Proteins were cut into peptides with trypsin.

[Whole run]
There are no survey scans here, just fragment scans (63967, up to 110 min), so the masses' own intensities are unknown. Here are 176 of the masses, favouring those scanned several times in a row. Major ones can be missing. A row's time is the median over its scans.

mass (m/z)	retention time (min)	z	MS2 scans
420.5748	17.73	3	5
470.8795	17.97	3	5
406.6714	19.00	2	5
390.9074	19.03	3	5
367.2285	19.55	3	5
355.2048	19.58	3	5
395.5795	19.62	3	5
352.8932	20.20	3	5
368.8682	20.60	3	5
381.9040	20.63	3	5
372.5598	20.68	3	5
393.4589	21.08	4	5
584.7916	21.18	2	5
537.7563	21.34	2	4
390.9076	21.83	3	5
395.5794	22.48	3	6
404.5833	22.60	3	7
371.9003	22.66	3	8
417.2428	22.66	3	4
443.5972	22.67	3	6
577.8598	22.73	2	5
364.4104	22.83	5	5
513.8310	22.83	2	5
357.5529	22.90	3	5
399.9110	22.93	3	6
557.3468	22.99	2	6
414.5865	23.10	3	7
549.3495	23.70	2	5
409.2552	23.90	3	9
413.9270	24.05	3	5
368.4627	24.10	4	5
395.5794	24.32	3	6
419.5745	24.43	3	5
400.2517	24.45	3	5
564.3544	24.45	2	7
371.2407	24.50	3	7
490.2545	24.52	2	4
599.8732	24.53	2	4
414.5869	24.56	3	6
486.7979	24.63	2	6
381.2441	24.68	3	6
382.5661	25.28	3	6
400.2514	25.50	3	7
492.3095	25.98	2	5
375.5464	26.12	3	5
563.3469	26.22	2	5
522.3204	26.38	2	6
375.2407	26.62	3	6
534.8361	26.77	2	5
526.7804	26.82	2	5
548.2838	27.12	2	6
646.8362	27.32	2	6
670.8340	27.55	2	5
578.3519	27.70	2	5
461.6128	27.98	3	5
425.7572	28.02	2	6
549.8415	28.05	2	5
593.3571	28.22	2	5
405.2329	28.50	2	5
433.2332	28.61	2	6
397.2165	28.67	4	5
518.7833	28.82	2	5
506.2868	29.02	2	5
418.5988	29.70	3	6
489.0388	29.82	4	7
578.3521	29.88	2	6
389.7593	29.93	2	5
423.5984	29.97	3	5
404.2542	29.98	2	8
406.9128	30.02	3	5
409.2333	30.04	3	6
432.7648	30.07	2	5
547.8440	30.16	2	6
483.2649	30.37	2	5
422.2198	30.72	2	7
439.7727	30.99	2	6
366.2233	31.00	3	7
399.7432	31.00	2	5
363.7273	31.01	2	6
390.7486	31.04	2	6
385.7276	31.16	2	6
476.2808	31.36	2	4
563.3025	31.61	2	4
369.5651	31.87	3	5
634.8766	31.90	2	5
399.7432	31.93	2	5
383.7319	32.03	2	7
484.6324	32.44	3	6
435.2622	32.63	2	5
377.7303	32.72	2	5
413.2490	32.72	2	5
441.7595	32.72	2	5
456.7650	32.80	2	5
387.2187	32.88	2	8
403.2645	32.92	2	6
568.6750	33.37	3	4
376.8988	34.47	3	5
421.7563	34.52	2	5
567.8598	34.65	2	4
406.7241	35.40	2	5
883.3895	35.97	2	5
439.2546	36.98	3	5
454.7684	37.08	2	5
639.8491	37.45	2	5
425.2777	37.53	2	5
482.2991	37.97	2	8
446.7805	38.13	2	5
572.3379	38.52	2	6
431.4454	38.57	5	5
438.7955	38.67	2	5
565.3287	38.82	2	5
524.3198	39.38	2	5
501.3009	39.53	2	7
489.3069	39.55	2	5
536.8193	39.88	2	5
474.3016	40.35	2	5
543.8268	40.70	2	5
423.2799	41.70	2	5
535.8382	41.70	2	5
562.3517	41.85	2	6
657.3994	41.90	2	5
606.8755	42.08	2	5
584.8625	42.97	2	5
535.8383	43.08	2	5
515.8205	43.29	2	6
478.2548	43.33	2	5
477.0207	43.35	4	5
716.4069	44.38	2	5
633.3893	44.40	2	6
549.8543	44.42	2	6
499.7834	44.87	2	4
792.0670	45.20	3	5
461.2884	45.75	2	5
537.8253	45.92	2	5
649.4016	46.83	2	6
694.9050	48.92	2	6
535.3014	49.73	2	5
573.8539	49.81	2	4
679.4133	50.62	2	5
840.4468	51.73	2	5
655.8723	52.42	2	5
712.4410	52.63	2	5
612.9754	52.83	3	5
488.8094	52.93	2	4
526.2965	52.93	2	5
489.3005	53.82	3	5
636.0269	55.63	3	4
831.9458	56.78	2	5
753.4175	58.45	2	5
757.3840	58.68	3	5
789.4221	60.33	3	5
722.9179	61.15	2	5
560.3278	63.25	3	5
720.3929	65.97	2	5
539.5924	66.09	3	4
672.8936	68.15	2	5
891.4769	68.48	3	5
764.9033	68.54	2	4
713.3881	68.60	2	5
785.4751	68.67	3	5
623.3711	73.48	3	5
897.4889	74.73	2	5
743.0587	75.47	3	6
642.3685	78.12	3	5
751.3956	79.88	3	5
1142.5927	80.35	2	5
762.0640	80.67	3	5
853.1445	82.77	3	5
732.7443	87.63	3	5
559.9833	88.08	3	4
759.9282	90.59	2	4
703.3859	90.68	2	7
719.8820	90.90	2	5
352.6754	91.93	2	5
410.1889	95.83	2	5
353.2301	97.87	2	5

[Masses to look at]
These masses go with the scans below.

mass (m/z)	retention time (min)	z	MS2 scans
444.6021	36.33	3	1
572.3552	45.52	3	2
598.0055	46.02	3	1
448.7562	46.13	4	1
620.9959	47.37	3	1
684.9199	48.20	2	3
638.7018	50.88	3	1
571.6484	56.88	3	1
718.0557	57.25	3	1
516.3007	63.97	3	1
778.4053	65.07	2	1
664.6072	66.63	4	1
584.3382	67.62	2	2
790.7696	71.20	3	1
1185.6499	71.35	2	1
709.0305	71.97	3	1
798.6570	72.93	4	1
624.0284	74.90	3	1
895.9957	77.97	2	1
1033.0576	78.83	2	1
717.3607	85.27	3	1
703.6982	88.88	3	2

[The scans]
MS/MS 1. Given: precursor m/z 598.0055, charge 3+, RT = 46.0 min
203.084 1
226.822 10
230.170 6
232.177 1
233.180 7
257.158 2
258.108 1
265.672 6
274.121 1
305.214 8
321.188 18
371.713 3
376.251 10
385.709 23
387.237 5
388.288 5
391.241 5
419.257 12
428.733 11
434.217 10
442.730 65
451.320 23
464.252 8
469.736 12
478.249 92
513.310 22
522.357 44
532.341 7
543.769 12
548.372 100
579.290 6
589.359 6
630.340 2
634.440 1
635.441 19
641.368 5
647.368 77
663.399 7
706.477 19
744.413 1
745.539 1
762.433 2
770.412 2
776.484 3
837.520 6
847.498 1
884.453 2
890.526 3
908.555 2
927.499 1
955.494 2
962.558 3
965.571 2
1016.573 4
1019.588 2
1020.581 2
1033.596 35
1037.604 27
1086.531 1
Annotated peaks: 451.320 [y1+]; 522.357 [y2+]; 635.441 [y3+]; 706.477 [y4+]; 837.520 [y5+]; 908.555 [y6+]; 376.251 [b1+]; 513.310 [b2+]; 257.158 [b2++]; 641.368 [b3+]; 321.188 [b3++]; 770.412 [b4+]; 385.709 [b4++]; 884.453 [b5+]; 442.730 [b5++]; 955.494 [b6+]; 478.249 [b6++]; 1086.531 [b7+]; 543.769 [b7++]; 579.290 [b8++]; 434.217 [b5-NH3++]; 469.736 [b6-NH3++]; 927.499 [a6+]; 203.084 [internal AM]; 258.108 [internal QE]; 274.121 [internal AMA]; 305.214 [cleaved tag]
Suggested sequence: [+304.2071]-AHQENAMAIAK[+304.2071]
Assignment confidence: near certain, 99%

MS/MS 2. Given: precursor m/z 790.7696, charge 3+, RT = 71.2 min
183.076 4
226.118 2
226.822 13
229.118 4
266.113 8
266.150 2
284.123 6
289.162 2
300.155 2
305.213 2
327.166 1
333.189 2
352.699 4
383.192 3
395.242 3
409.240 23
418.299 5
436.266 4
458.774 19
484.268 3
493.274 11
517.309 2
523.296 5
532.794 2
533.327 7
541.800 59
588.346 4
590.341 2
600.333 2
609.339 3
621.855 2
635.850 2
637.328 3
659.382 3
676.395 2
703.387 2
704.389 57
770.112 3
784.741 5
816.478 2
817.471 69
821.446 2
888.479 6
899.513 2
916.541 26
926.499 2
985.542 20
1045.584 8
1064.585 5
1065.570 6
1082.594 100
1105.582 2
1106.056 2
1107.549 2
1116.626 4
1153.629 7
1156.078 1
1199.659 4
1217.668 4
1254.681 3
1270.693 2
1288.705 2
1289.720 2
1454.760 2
Annotated peaks: 333.189 [y3+]; 517.309 [y5+]; 588.346 [y6+]; 659.382 [y7+]; 985.542 [y11+]; 493.274 [y11++]; 1082.594 [y12+]; 541.800 [y12++]; 1153.629 [y13+]; 1254.681 [y14+]; 1454.760 [y16+]; 418.299 [b1+]; 533.327 [b2+]; 590.341 [b3+]; 704.389 [b4+]; 817.471 [b5+]; 916.541 [b6+]; 1045.584 [b7+]; 1116.626 [b8+]; 1217.668 [b9+]; 1288.705 [b10+]; 484.268 [y11-H2O++]; 1064.585 [y12-H2O+]; 1065.570 [y12-NH3+]; 532.794 [y12-H2O++]; 899.513 [b6-NH3+]; 1199.659 [b9-H2O+]; 1270.693 [b10-H2O+]; 676.395 [a4+]; 226.118 [internal PAG]; 229.118 [internal VE]; 266.150 [internal APP]; 300.155 [internal VEA]; 327.166 [internal PAGT]; 305.213 [cleaved tag]
Suggested sequence: [+304.2071]-IDGNLVEATAPPAGTAAAIASR
Assignment confidence: near certain, 99%

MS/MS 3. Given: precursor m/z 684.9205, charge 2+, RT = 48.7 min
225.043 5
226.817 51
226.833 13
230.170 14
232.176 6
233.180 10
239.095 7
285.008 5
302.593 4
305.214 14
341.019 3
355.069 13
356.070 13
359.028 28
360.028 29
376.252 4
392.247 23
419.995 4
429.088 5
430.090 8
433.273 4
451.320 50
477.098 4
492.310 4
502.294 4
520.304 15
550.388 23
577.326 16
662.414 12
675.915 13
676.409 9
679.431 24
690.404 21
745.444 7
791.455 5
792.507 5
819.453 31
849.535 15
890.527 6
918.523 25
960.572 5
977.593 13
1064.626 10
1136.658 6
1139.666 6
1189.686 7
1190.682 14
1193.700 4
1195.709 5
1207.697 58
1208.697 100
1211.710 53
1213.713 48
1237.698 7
Annotated peaks: 451.320 [y1+]; 550.388 [y2+]; 679.431 [y3+]; 792.507 [y4+]; 849.535 [y5+]; 977.593 [y6+]; 392.247 [b1+]; 520.304 [b2+]; 577.326 [b3+]; 690.404 [b4+]; 819.453 [b5+]; 918.523 [b6+]; 960.572 [y6-NH3+]; 502.294 [b2-H2O+]; 492.310 [a2+]; 662.414 [a4+]; 791.455 [a5+]; 890.527 [a6+]; 675.915 [precursor-H2O++]; 676.409 [precursor-NH3++]; 305.214 [cleaved tag]
Suggested sequence: [+304.2071]-SQGIEVK[+304.2071]
Assignment confidence: near certain, 99%

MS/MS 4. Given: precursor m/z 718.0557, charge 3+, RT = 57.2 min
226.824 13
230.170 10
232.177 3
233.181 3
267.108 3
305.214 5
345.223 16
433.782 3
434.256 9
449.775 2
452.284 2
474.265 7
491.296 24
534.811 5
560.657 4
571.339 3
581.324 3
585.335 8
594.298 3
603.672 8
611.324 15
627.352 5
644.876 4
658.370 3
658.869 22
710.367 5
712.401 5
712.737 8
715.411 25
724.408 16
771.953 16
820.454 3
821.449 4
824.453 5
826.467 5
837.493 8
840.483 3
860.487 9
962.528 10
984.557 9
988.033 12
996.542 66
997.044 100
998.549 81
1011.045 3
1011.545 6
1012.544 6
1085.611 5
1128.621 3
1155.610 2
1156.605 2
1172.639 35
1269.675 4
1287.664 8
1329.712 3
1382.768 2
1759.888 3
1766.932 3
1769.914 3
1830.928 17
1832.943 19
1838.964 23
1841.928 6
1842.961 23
Annotated peaks: 449.775 [y4++]; 1128.621 [y6+]; 1329.712 [y8+]; 452.284 [b1+]; 581.324 [b2+]; 710.367 [b3+]; 305.214 [cleaved tag]
Suggested sequence: [+304.2071]-FEELNSTEYQK[+304.2071]R
Assignment confidence: very likely, 90%
Another precursor seems to contribute: [+304.2071]-EK[+304.2071]DSTFIIHEAVR, charge 3, m/z 718.41; its peaks: 345.223 [y3+]; 474.265 [y4+]; 611.324 [y5+]; 724.408 [y6+]; 837.493 [y7+]; 984.557 [y8+]; 1085.611 [y9+]; 1172.639 [y10+]; 1287.664 [y11+]

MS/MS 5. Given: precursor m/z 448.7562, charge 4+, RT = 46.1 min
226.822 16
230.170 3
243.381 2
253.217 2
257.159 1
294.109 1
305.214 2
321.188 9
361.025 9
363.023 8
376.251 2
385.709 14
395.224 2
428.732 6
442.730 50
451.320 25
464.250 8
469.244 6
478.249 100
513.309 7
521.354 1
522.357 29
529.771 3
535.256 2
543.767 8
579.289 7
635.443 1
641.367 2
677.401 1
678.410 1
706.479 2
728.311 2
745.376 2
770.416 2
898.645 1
The same neutral mass as scan 1, in a different charge state and at about the same time. Recurring here: scan 1's b5++, b6++, b7++, b8++, y1+, y2+, y3+ and y4+.
Annotated peaks: 451.320 [y1+]; 522.357 [y2+]; 635.443 [y3+]; 706.479 [y4+]; 376.251 [b1+]; 513.309 [b2+]; 257.159 [b2++]; 641.367 [b3+]; 321.188 [b3++]; 770.416 [b4+]; 385.709 [b4++]; 442.730 [b5++]; 478.249 [b6++]; 543.767 [b7++]; 579.289 [b8++]; 469.244 [b6-H2O++]; 535.256 [b7-NH3++]; 305.214 [cleaved tag]
Suggested sequence: [+304.2071]-AHQENAMAIAK[+304.2071]
Assignment confidence: near certain, 99%

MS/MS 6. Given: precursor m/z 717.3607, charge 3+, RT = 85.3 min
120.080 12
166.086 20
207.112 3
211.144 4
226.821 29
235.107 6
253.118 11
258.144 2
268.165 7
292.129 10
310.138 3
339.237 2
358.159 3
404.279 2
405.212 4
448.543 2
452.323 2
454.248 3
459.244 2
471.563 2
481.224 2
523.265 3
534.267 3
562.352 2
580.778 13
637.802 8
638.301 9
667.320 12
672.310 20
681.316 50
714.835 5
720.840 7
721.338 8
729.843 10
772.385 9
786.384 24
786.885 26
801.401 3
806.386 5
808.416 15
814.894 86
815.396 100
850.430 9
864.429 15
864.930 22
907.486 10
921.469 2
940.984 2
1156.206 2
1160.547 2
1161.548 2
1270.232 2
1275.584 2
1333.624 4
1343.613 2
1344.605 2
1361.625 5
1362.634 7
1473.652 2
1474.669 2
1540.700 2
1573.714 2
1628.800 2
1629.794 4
Annotated peaks: 166.086 [y1+]; 253.118 [y2+]; 310.138 [y3+]; 523.265 [b5++]; 1160.547 [b6+]; 580.778 [b6++]; 637.802 [b7++]; 1361.625 [b8+]; 681.316 [b8++]; 729.843 [b9++]; 786.384 [b10++]; 814.894 [b11++]; 864.429 [b12++]; 235.107 [y2-H2O+]; 292.129 [y3-H2O+]; 405.212 [y4-H2O+]; 1343.613 [b8-H2O+]; 1344.605 [b8-NH3+]; 672.310 [b8-H2O++]; 720.840 [b9-H2O++]; 806.386 [b11-NH3++]; 1333.624 [a8+]; 211.144 [internal PL]; 258.144 [internal IGS]; 268.165 [internal PLG]; 120.080 [Imm-F]; 638.301 [b7++ 13C]; 721.338 [b9-H2O++ 13C]; 786.885 [b10++ 13C]; 815.396 [b11++ 13C]; 864.930 [b12++ 13C]; 1161.548 [b6+ 13C]; 1362.634 [b8+ 13C]
Suggested sequence: [+304.2071]-YRYEEDNSPLGVIGSF
Assignment confidence: near certain, 99%

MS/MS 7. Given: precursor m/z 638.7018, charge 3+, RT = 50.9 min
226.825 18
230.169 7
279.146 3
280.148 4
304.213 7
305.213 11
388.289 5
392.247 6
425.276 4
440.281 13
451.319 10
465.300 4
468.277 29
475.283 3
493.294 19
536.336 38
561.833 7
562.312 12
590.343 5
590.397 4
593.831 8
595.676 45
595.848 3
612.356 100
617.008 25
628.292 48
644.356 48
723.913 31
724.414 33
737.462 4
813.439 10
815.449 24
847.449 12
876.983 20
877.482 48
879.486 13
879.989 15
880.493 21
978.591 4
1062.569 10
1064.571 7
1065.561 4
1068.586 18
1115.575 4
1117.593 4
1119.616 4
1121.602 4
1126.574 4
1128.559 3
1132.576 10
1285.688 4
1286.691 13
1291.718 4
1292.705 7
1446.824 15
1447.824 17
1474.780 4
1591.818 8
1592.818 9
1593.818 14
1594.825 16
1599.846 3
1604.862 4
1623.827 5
Annotated peaks: 304.213 [y2++]; 425.276 [y4++]; 978.591 [y5+]; 1446.824 [y10+]; 723.913 [y10++]; 468.277 [b1+]; 1065.561 [b7+]; 590.397 [y2-NH3+]; 440.281 [a1+]; 305.213 [cleaved tag]; 724.414 [y10++ 13C]; 1447.824 [y10+ 13C]
Suggested sequence: [+304.2071]-YPASNVEIEK[+304.2071]R
Assignment confidence: very likely, 90%

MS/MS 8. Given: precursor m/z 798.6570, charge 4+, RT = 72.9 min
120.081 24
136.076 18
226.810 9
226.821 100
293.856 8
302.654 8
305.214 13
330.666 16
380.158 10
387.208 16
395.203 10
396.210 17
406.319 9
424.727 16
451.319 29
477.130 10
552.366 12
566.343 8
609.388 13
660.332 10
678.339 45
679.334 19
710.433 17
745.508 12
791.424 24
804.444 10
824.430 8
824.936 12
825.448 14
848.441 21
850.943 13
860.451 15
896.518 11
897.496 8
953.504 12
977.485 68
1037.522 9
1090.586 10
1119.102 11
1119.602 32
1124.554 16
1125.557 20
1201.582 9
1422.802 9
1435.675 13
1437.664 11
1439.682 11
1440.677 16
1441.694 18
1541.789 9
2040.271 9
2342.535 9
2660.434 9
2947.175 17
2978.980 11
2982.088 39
Annotated peaks: 451.319 [y1+]; 552.366 [y2+]; 609.388 [y3+]; 710.433 [y4+]; 824.430 [y13++]; 678.339 [b4+]; 791.424 [b5+]; 848.441 [b6+]; 977.485 [b7+]; 1124.554 [b8+]; 850.943 [y14-H2O++]; 660.332 [b4-H2O+]; 120.081 [Imm-F]; 136.076 [Imm-Y]; 305.214 [cleaved tag]; 824.936 [y13++ 13C]; 1125.557 [b8+ 13C]
Suggested sequence: [+304.2071]-GDNSIGEFYSVALTSGHQQADTGTK[+304.2071]
Assignment confidence: near certain, 99%

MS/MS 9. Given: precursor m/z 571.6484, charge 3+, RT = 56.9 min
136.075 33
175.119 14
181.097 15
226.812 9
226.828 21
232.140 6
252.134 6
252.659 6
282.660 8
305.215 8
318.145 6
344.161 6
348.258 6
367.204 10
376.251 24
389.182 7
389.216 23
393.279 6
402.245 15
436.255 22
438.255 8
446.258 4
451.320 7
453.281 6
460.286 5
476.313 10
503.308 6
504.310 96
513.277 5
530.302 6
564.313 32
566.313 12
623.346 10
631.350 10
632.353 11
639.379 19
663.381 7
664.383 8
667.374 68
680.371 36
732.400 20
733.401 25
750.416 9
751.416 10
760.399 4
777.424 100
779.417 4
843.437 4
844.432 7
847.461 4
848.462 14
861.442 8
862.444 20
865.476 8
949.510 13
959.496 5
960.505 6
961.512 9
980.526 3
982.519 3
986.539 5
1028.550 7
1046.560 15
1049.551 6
Annotated peaks: 175.119 [y1+]; 460.286 [y4+]; 623.346 [y5+]; 680.371 [y6+]; 777.424 [y7+]; 389.216 [y7++]; 848.462 [y8+]; 949.510 [y9+]; 1046.560 [y10+]; 376.251 [b1+]; 504.310 [b2+]; 667.374 [b3+]; 865.476 [b5+]; 760.399 [y7-NH3+]; 1028.550 [y10-H2O+]; 847.461 [b5-H2O+]; 348.258 [a1+]; 476.313 [a2+]; 639.379 [a3+]; 318.145 [internal PGY]; 389.182 [internal QYP]; 136.075 [Imm-Y]; 305.215 [cleaved tag]
Suggested sequence: [+304.2071]-AQYPTAPGYATLR
Assignment confidence: near certain, 99%
Another precursor seems to contribute: [+304.2071]-MQVSVETTQGLGR, charge 3, m/z 570.64; its peaks: 232.140 [y2+]; 402.245 [y4+]; 530.302 [y5+]; 564.313 [b2+]; 631.350 [y6+]; 663.381 [b3+]; 732.400 [y7+]; 750.416 [b4+]; 861.442 [y8+]; 960.505 [y9+]

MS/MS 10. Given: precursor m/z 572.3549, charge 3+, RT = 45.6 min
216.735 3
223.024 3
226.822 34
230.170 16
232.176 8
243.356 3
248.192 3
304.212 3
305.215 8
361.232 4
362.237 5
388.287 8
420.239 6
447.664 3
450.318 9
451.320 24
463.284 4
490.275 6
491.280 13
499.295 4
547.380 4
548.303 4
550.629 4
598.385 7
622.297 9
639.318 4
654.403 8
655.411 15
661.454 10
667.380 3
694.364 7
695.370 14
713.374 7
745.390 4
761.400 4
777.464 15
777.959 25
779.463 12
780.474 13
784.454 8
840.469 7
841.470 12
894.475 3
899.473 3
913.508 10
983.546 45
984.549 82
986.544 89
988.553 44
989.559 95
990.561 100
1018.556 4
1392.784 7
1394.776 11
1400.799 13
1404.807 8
Annotated peaks: 451.320 [y1+]; 661.454 [y3+]; 547.380 [y4++]; 420.239 [b1+]; 622.297 [b3+]; 305.215 [cleaved tag]
Suggested sequence: [+304.2071]-DSDK[+304.2071]PLK[+304.2071]
Assignment confidence: very likely, 90%

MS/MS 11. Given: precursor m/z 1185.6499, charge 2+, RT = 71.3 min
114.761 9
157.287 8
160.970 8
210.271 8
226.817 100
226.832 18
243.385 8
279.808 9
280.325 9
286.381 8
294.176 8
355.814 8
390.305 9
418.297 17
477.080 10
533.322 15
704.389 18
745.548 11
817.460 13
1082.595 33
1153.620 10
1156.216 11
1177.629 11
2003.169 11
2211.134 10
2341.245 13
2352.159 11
The same neutral mass as scan 2, in a different charge state and at about the same time. Recurring here: that scan's b1+, b2+, b4+, b5+, y12+ and y13+.
Annotated peaks: 1082.595 [y12+]; 1153.620 [y13+]; 418.297 [b1+]; 533.322 [b2+]; 704.389 [b4+]; 817.460 [b5+]; 390.305 [a1+]
Suggested sequence: [+304.2071]-IDGNLVEATAPPAGTAAAIASR
Assignment confidence: very likely, 90%

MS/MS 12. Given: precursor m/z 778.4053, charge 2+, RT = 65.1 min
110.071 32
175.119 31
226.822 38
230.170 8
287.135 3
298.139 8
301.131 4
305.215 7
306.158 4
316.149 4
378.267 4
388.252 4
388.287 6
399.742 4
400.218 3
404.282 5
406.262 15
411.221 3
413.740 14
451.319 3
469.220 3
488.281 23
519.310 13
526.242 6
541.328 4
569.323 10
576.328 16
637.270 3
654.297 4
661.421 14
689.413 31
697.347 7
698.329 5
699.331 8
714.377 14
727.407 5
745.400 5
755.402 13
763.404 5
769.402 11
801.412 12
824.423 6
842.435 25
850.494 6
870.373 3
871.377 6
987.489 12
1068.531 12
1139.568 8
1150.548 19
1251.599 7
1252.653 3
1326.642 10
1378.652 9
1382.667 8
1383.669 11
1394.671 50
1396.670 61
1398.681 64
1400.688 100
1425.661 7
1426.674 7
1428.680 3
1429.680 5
Annotated peaks: 175.119 [y1+]; 488.281 [y4+]; 714.377 [y6+]; 801.412 [y7+]; 987.489 [y8+]; 1150.548 [y9+]; 406.262 [b1+]; 569.323 [b2+]; 755.402 [b3+]; 842.435 [b4+]; 1068.531 [b6+]; 1139.568 [b7+]; 1252.653 [b8+]; 287.135 [y2-NH3+]; 400.218 [y3-NH3+]; 697.347 [y6-NH3+]; 824.423 [b4-H2O+]; 378.267 [a1+]; 541.328 [a2+]; 727.407 [a3+]; 769.402 [precursor-H2O++]; 298.139 [internal PEA]; 411.221 [internal PEAI]; 305.215 [cleaved tag]
Suggested sequence: [+304.2071]-TYWSPEAIER
Assignment confidence: near certain, 99%

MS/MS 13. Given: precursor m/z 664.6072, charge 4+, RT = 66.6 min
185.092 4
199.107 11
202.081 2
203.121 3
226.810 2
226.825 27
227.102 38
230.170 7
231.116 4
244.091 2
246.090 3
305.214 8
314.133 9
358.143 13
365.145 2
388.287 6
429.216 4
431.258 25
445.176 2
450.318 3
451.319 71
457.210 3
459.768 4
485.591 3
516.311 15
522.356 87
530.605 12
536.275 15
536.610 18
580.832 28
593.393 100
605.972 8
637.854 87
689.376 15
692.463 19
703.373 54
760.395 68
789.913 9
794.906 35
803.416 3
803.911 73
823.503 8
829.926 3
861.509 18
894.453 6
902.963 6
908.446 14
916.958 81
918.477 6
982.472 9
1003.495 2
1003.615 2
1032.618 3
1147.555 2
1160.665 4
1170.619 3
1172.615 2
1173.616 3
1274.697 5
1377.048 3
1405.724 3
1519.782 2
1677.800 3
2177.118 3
Annotated peaks: 451.319 [y1+]; 522.356 [y2+]; 593.393 [y3+]; 692.463 [y4+]; 823.503 [y5+]; 861.509 [b5+]; 431.258 [b5++]; 459.768 [b6++]; 516.311 [b7++]; 1160.665 [b8+]; 580.832 [b8++]; 1274.697 [b9+]; 637.854 [b9++]; 703.373 [b10++]; 1519.782 [b11+]; 760.395 [b11++]; 803.911 [b12++]; 916.958 [b14++]; 982.472 [b15++]; 1003.495 [y16-NH3++]; 794.906 [b12-H2O++]; 908.446 [b14-NH3++]; 185.092 [internal SP]; 199.107 [internal PE-CO]; 202.081 [internal NS]; 203.121 [internal MV-CO]; 227.102 [internal PE]; 231.116 [internal MV]; 244.091 [internal EN]; 246.090 [internal NM]; 314.133 [internal SPE]; 358.143 [internal PEM]; 445.176 [internal SPEM]; 457.210 [internal PEMV]; 305.214 [cleaved tag]
Suggested sequence: [+304.2071]-RATIDGLENMNSPEMVAAK[+304.2071]
Assignment confidence: near certain, 99%

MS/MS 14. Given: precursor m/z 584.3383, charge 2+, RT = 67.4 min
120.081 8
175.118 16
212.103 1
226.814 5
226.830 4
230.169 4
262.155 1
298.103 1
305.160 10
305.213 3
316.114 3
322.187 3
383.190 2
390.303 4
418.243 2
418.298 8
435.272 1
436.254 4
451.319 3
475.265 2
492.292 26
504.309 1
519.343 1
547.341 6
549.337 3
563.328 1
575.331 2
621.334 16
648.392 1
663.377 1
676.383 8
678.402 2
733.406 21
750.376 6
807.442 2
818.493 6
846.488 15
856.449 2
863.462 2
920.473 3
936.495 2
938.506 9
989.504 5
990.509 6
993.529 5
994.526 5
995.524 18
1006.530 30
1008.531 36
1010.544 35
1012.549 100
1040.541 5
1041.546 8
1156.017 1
Annotated peaks: 175.118 [y1+]; 322.187 [y2+]; 435.272 [y3+]; 492.292 [y4+]; 621.334 [y5+]; 750.376 [y6+]; 418.298 [b1+]; 547.341 [b2+]; 676.383 [b3+]; 733.406 [b4+]; 846.488 [b5+]; 305.160 [y2-NH3+]; 418.243 [y3-NH3+]; 475.265 [y4-NH3+]; 390.303 [a1+]; 519.343 [a2+]; 648.392 [a3+]; 818.493 [a5+]; 575.331 [precursor-H2O++]; 298.103 [internal EEG-H2O]; 316.114 [internal EEG]; 120.081 [Imm-F]; 305.213 [cleaved tag]
Suggested sequence: [+304.2071]-IEEGLFR
Assignment confidence: near certain, 99%

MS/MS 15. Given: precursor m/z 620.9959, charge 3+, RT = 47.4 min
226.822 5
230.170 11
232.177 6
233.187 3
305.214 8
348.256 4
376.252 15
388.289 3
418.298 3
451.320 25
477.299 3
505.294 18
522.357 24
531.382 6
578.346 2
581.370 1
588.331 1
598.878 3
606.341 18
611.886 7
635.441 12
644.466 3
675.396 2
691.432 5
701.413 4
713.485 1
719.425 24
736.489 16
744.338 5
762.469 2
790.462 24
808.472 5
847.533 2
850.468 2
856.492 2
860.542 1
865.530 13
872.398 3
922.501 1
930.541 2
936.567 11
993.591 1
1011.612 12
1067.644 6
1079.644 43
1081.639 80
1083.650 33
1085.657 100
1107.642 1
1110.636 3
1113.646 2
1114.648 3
Annotated peaks: 744.338 [y7+]; 872.398 [y8+]; 418.298 [b1+]; 531.382 [b2+]; 644.466 [b3+]; 860.542 [b5+]; 713.485 [b4-H2O+]; 305.214 [cleaved tag]
Suggested sequence: [+304.2071]-IIISEEQGSNSHSR
Assignment confidence: very likely, 90%

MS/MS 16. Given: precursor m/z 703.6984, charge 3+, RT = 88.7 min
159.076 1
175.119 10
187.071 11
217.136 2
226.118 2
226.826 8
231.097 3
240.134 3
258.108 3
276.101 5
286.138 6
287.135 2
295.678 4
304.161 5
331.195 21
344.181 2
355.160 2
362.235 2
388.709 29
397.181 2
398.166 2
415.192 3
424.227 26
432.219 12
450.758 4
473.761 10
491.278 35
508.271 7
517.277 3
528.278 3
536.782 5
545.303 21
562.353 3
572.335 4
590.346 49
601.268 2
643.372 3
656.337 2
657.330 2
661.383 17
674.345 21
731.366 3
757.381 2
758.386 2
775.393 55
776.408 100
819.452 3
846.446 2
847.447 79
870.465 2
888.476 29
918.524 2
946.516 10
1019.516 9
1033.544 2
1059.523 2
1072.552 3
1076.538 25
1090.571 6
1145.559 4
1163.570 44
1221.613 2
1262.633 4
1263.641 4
Annotated peaks: 175.119 [y1+]; 304.161 [y2+]; 432.219 [y3+]; 545.303 [y4+]; 674.345 [y5+]; 775.393 [y6+]; 888.476 [y7+]; 1019.516 [y8+]; 1076.538 [y9+]; 1163.570 [y10+]; 1262.633 [y11+]; 362.235 [b1+]; 491.278 [b2+]; 590.346 [b3+]; 661.383 [b4+]; 776.408 [b5+]; 847.447 [b6+]; 946.516 [b7+]; 1033.544 [b8+]; 1090.571 [b9+]; 1221.613 [b10+]; 287.135 [y2-NH3+]; 415.192 [y3-NH3+]; 528.278 [y4-NH3+]; 656.337 [y5-H2O+]; 757.381 [y6-H2O+]; 870.465 [y7-H2O+]; 1145.559 [y10-H2O+]; 572.335 [b3-H2O+]; 643.372 [b4-H2O+]; 1072.552 [b9-H2O+]; 562.353 [a3+]; 819.452 [a6+]; 918.524 [a7+]; 159.076 [internal AD-CO]; 187.071 [internal AD]; 231.097 [internal TE]; 258.108 [internal QE]; 276.101 [internal SGM]; 286.138 [internal VAD]; 344.181 [internal LTE]; 1263.641 [y11+ 13C]
Suggested sequence: [+304.2071]-GEVADAVSGMLTELQER
Assignment confidence: near certain, 99%

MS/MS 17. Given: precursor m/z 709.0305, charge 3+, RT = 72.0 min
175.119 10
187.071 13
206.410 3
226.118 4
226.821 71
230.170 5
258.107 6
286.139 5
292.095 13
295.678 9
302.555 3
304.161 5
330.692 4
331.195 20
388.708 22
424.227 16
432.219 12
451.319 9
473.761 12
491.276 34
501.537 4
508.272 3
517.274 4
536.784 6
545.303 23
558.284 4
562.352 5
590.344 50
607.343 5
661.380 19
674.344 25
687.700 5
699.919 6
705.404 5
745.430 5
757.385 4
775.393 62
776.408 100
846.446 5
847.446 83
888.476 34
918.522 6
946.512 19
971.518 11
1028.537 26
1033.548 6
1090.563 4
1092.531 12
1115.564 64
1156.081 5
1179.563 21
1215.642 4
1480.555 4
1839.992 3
Against scan 16, this peptide measures about 16.00 Da heavier. Recurring here: that scan's b9+, y1+, y2+, y3+, y4+, y5+, y6+ and y7+. Shifted by that mass: that scan's y9+ to 1092.531, y10+ to 1179.563.
Annotated peaks: 175.119 [y1+]; 304.161 [y2+]; 432.219 [y3+]; 545.303 [y4+]; 674.344 [y5+]; 775.393 [y6+]; 888.476 [y7+]; 1092.531 [y9+]; 1179.563 [y10+]; 491.276 [b2+]; 590.344 [b3+]; 661.380 [b4+]; 776.408 [b5+]; 847.446 [b6+]; 946.512 [b7+]; 1033.548 [b8+]; 1090.563 [b9+]; 757.385 [y6-H2O+]; 971.518 [y8-CH4SO+]; 1028.537 [y9-CH4SO+]; 1115.564 [y10-CH4SO+]; 562.352 [a3+]; 918.522 [a7+]; 687.700 [precursor-CH4SO+++]; 187.071 [internal AD]; 258.107 [internal QE]; 286.139 [internal VAD]; 292.095 [internal SGM[+15.9949]]
Suggested sequence: [+304.2071]-GEVADAVSGM[+15.9949]LTELQER
Assignment confidence: near certain, 99%

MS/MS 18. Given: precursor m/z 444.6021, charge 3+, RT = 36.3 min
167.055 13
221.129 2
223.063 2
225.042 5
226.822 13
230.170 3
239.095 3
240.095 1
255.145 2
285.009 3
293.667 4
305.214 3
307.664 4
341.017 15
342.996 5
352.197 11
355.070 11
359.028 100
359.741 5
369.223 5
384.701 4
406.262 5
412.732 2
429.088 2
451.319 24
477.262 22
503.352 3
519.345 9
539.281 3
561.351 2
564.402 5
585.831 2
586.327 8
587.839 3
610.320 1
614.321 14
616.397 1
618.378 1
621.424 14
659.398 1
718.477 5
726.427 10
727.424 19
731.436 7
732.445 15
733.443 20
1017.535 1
Annotated peaks: 451.319 [y1+]; 564.402 [y2+]; 621.424 [y3+]; 718.477 [y4+]; 359.741 [y4++]; 477.262 [b2+]; 614.321 [b3+]; 307.664 [b3++]; 384.701 [b5++]; 586.327 [a3+]; 305.214 [cleaved tag]
Suggested sequence: [+304.2071]-GDHPGIK[+304.2071]
Assignment confidence: near certain, 99%

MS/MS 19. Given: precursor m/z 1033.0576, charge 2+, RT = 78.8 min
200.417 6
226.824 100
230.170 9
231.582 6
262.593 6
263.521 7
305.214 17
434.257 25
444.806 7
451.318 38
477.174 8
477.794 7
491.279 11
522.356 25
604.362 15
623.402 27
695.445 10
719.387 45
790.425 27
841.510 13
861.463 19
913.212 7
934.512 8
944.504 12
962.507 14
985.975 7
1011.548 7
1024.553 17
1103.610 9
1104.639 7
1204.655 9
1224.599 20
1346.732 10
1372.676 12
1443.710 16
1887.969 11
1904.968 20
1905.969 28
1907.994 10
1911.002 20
Annotated peaks: 451.318 [y1+]; 522.356 [y2+]; 623.402 [y3+]; 841.510 [y5+]; 1103.610 [y7+]; 1204.655 [y8+]; 1346.732 [y10+]; 434.257 [b1+]; 491.279 [b2+]; 604.362 [b3+]; 719.387 [b4+]; 790.425 [b5+]; 861.463 [b6+]; 962.507 [b7+]; 1224.599 [b9+]; 944.504 [b7-H2O+]; 934.512 [a7+]; 1024.553 [precursor-NH3++]; 305.214 [cleaved tag]
Suggested sequence: [+304.2071]-EGIDAATFDFATAK[+304.2071]
Assignment confidence: near certain, 99%

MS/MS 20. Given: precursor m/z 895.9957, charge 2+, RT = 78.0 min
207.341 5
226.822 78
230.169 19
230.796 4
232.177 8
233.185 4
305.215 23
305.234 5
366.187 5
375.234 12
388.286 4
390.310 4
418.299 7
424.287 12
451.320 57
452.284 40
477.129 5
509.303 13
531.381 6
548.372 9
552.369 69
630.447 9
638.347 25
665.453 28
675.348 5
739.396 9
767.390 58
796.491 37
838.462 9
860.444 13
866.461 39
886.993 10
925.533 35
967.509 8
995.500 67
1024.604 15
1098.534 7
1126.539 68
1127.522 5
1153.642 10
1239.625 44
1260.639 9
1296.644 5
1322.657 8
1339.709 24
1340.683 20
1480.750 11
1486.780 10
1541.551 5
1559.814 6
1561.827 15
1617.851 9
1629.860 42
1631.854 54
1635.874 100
Annotated peaks: 451.320 [y1+]; 552.369 [y2+]; 665.453 [y3+]; 796.491 [y4+]; 925.533 [y5+]; 1024.604 [y6+]; 1153.642 [y7+]; 1339.709 [y9+]; 452.284 [b1+]; 509.303 [b2+]; 638.347 [b3+]; 767.390 [b4+]; 866.461 [b5+]; 995.500 [b6+]; 1126.539 [b7+]; 1239.625 [b8+]; 1340.683 [b9+]; 1322.657 [b9-H2O+]; 424.287 [a1+]; 739.396 [a4+]; 838.462 [a5+]; 967.509 [a6+]; 886.993 [precursor-H2O++]; 305.215 [cleaved tag]
Suggested sequence: [+304.2071]-FGEEVEMITK[+304.2071]
Assignment confidence: near certain, 99%
Another precursor seems to contribute: [+304.2071]-IIVVSDEVAADTVR, charge 2, m/z 896.01; its peaks: 375.234 [y3+]; 531.381 [b2+]; 630.447 [b3+]; 860.444 [y8+]; 1260.639 [y12+]

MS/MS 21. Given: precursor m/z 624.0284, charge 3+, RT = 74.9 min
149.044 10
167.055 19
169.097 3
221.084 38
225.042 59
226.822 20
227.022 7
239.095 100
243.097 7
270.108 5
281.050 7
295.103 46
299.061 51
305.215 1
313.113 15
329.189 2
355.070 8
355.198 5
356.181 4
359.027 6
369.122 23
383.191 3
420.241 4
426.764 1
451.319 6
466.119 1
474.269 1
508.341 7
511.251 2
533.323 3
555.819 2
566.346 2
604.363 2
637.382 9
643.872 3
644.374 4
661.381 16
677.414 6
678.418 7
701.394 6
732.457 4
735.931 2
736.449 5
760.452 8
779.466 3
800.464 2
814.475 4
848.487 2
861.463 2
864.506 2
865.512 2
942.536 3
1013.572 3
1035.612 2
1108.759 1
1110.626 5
Annotated peaks: 474.269 [y4+]; 701.394 [y6+]; 814.475 [y7+]; 942.536 [y8+]; 1013.572 [y9+]; 1110.626 [y10+]; 555.819 [y10++]; 420.241 [b1+]; 533.323 [b2+]; 604.363 [b3+]; 661.381 [b4+]; 760.452 [b5+]; 732.457 [a5+]; 305.215 [cleaved tag]
Suggested sequence: [+304.2071]-DIAGVPAQINIAEVR
Assignment confidence: very likely, 90%

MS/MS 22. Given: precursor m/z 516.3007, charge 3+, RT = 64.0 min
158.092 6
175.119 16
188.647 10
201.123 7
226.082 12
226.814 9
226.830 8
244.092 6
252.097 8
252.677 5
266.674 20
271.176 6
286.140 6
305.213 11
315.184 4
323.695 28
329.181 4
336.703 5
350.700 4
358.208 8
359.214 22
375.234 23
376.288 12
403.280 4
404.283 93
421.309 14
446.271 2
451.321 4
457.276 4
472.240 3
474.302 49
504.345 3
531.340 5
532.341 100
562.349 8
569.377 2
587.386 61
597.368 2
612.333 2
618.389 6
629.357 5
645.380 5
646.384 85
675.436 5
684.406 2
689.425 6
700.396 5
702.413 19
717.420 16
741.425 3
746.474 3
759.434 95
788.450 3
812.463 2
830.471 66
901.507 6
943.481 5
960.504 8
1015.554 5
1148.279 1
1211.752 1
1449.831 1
Annotated peaks: 175.119 [y1+]; 375.234 [y3+]; 474.302 [y4+]; 587.386 [y5+]; 702.413 [y6+]; 759.434 [y7+]; 830.471 [y8+]; 901.507 [y9+]; 1015.554 [y10+]; 404.283 [b1+]; 532.341 [b2+]; 646.384 [b3+]; 717.420 [b4+]; 788.450 [b5+]; 960.504 [b7+]; 158.092 [y1-NH3+]; 271.176 [y2-NH3+]; 358.208 [y3-NH3+]; 457.276 [y4-NH3+]; 569.377 [y5-H2O+]; 684.406 [y6-H2O+]; 741.425 [y7-H2O+]; 812.463 [y8-H2O+]; 629.357 [b3-NH3+]; 700.396 [b4-NH3+]; 943.481 [b7-NH3+]; 376.288 [a1+]; 504.345 [a2+]; 618.389 [a3+]; 689.425 [a4+]; 201.123 [internal SL]; 244.092 [internal AGD]; 286.140 [internal GDI]; 305.213 [cleaved tag]
Suggested sequence: [+304.2071]-VQNAAGDIVSLR
Assignment confidence: near certain, 99%

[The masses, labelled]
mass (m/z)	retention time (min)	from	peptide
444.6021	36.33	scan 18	[+304.2071]-GDHPGIK[+304.2071]
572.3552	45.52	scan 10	[+304.2071]-DSDK[+304.2071]PLK[+304.2071]
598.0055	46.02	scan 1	[+304.2071]-AHQENAMAIAK[+304.2071]
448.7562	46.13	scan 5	[+304.2071]-AHQENAMAIAK[+304.2071]
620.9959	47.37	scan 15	[+304.2071]-IIISEEQGSNSHSR
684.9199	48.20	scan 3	[+304.2071]-SQGIEVK[+304.2071]
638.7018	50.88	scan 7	[+304.2071]-YPASNVEIEK[+304.2071]R
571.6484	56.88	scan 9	[+304.2071]-AQYPTAPGYATLR
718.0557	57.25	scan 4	[+304.2071]-FEELNSTEYQK[+304.2071]R
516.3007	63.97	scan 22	[+304.2071]-VQNAAGDIVSLR
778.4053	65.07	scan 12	[+304.2071]-TYWSPEAIER
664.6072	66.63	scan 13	[+304.2071]-RATIDGLENMNSPEMVAAK[+304.2071]
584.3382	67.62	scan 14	[+304.2071]-IEEGLFR
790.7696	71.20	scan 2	[+304.2071]-IDGNLVEATAPPAGTAAAIASR
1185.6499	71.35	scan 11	[+304.2071]-IDGNLVEATAPPAGTAAAIASR
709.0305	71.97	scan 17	[+304.2071]-GEVADAVSGM[+15.9949]LTELQER
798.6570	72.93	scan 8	[+304.2071]-GDNSIGEFYSVALTSGHQQADTGTK[+304.2071]
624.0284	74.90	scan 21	[+304.2071]-DIAGVPAQINIAEVR
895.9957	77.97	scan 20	[+304.2071]-FGEEVEMITK[+304.2071]
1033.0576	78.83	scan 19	[+304.2071]-EGIDAATFDFATAK[+304.2071]
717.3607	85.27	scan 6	[+304.2071]-YRYEEDNSPLGVIGSF
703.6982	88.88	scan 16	[+304.2071]-GEVADAVSGMLTELQER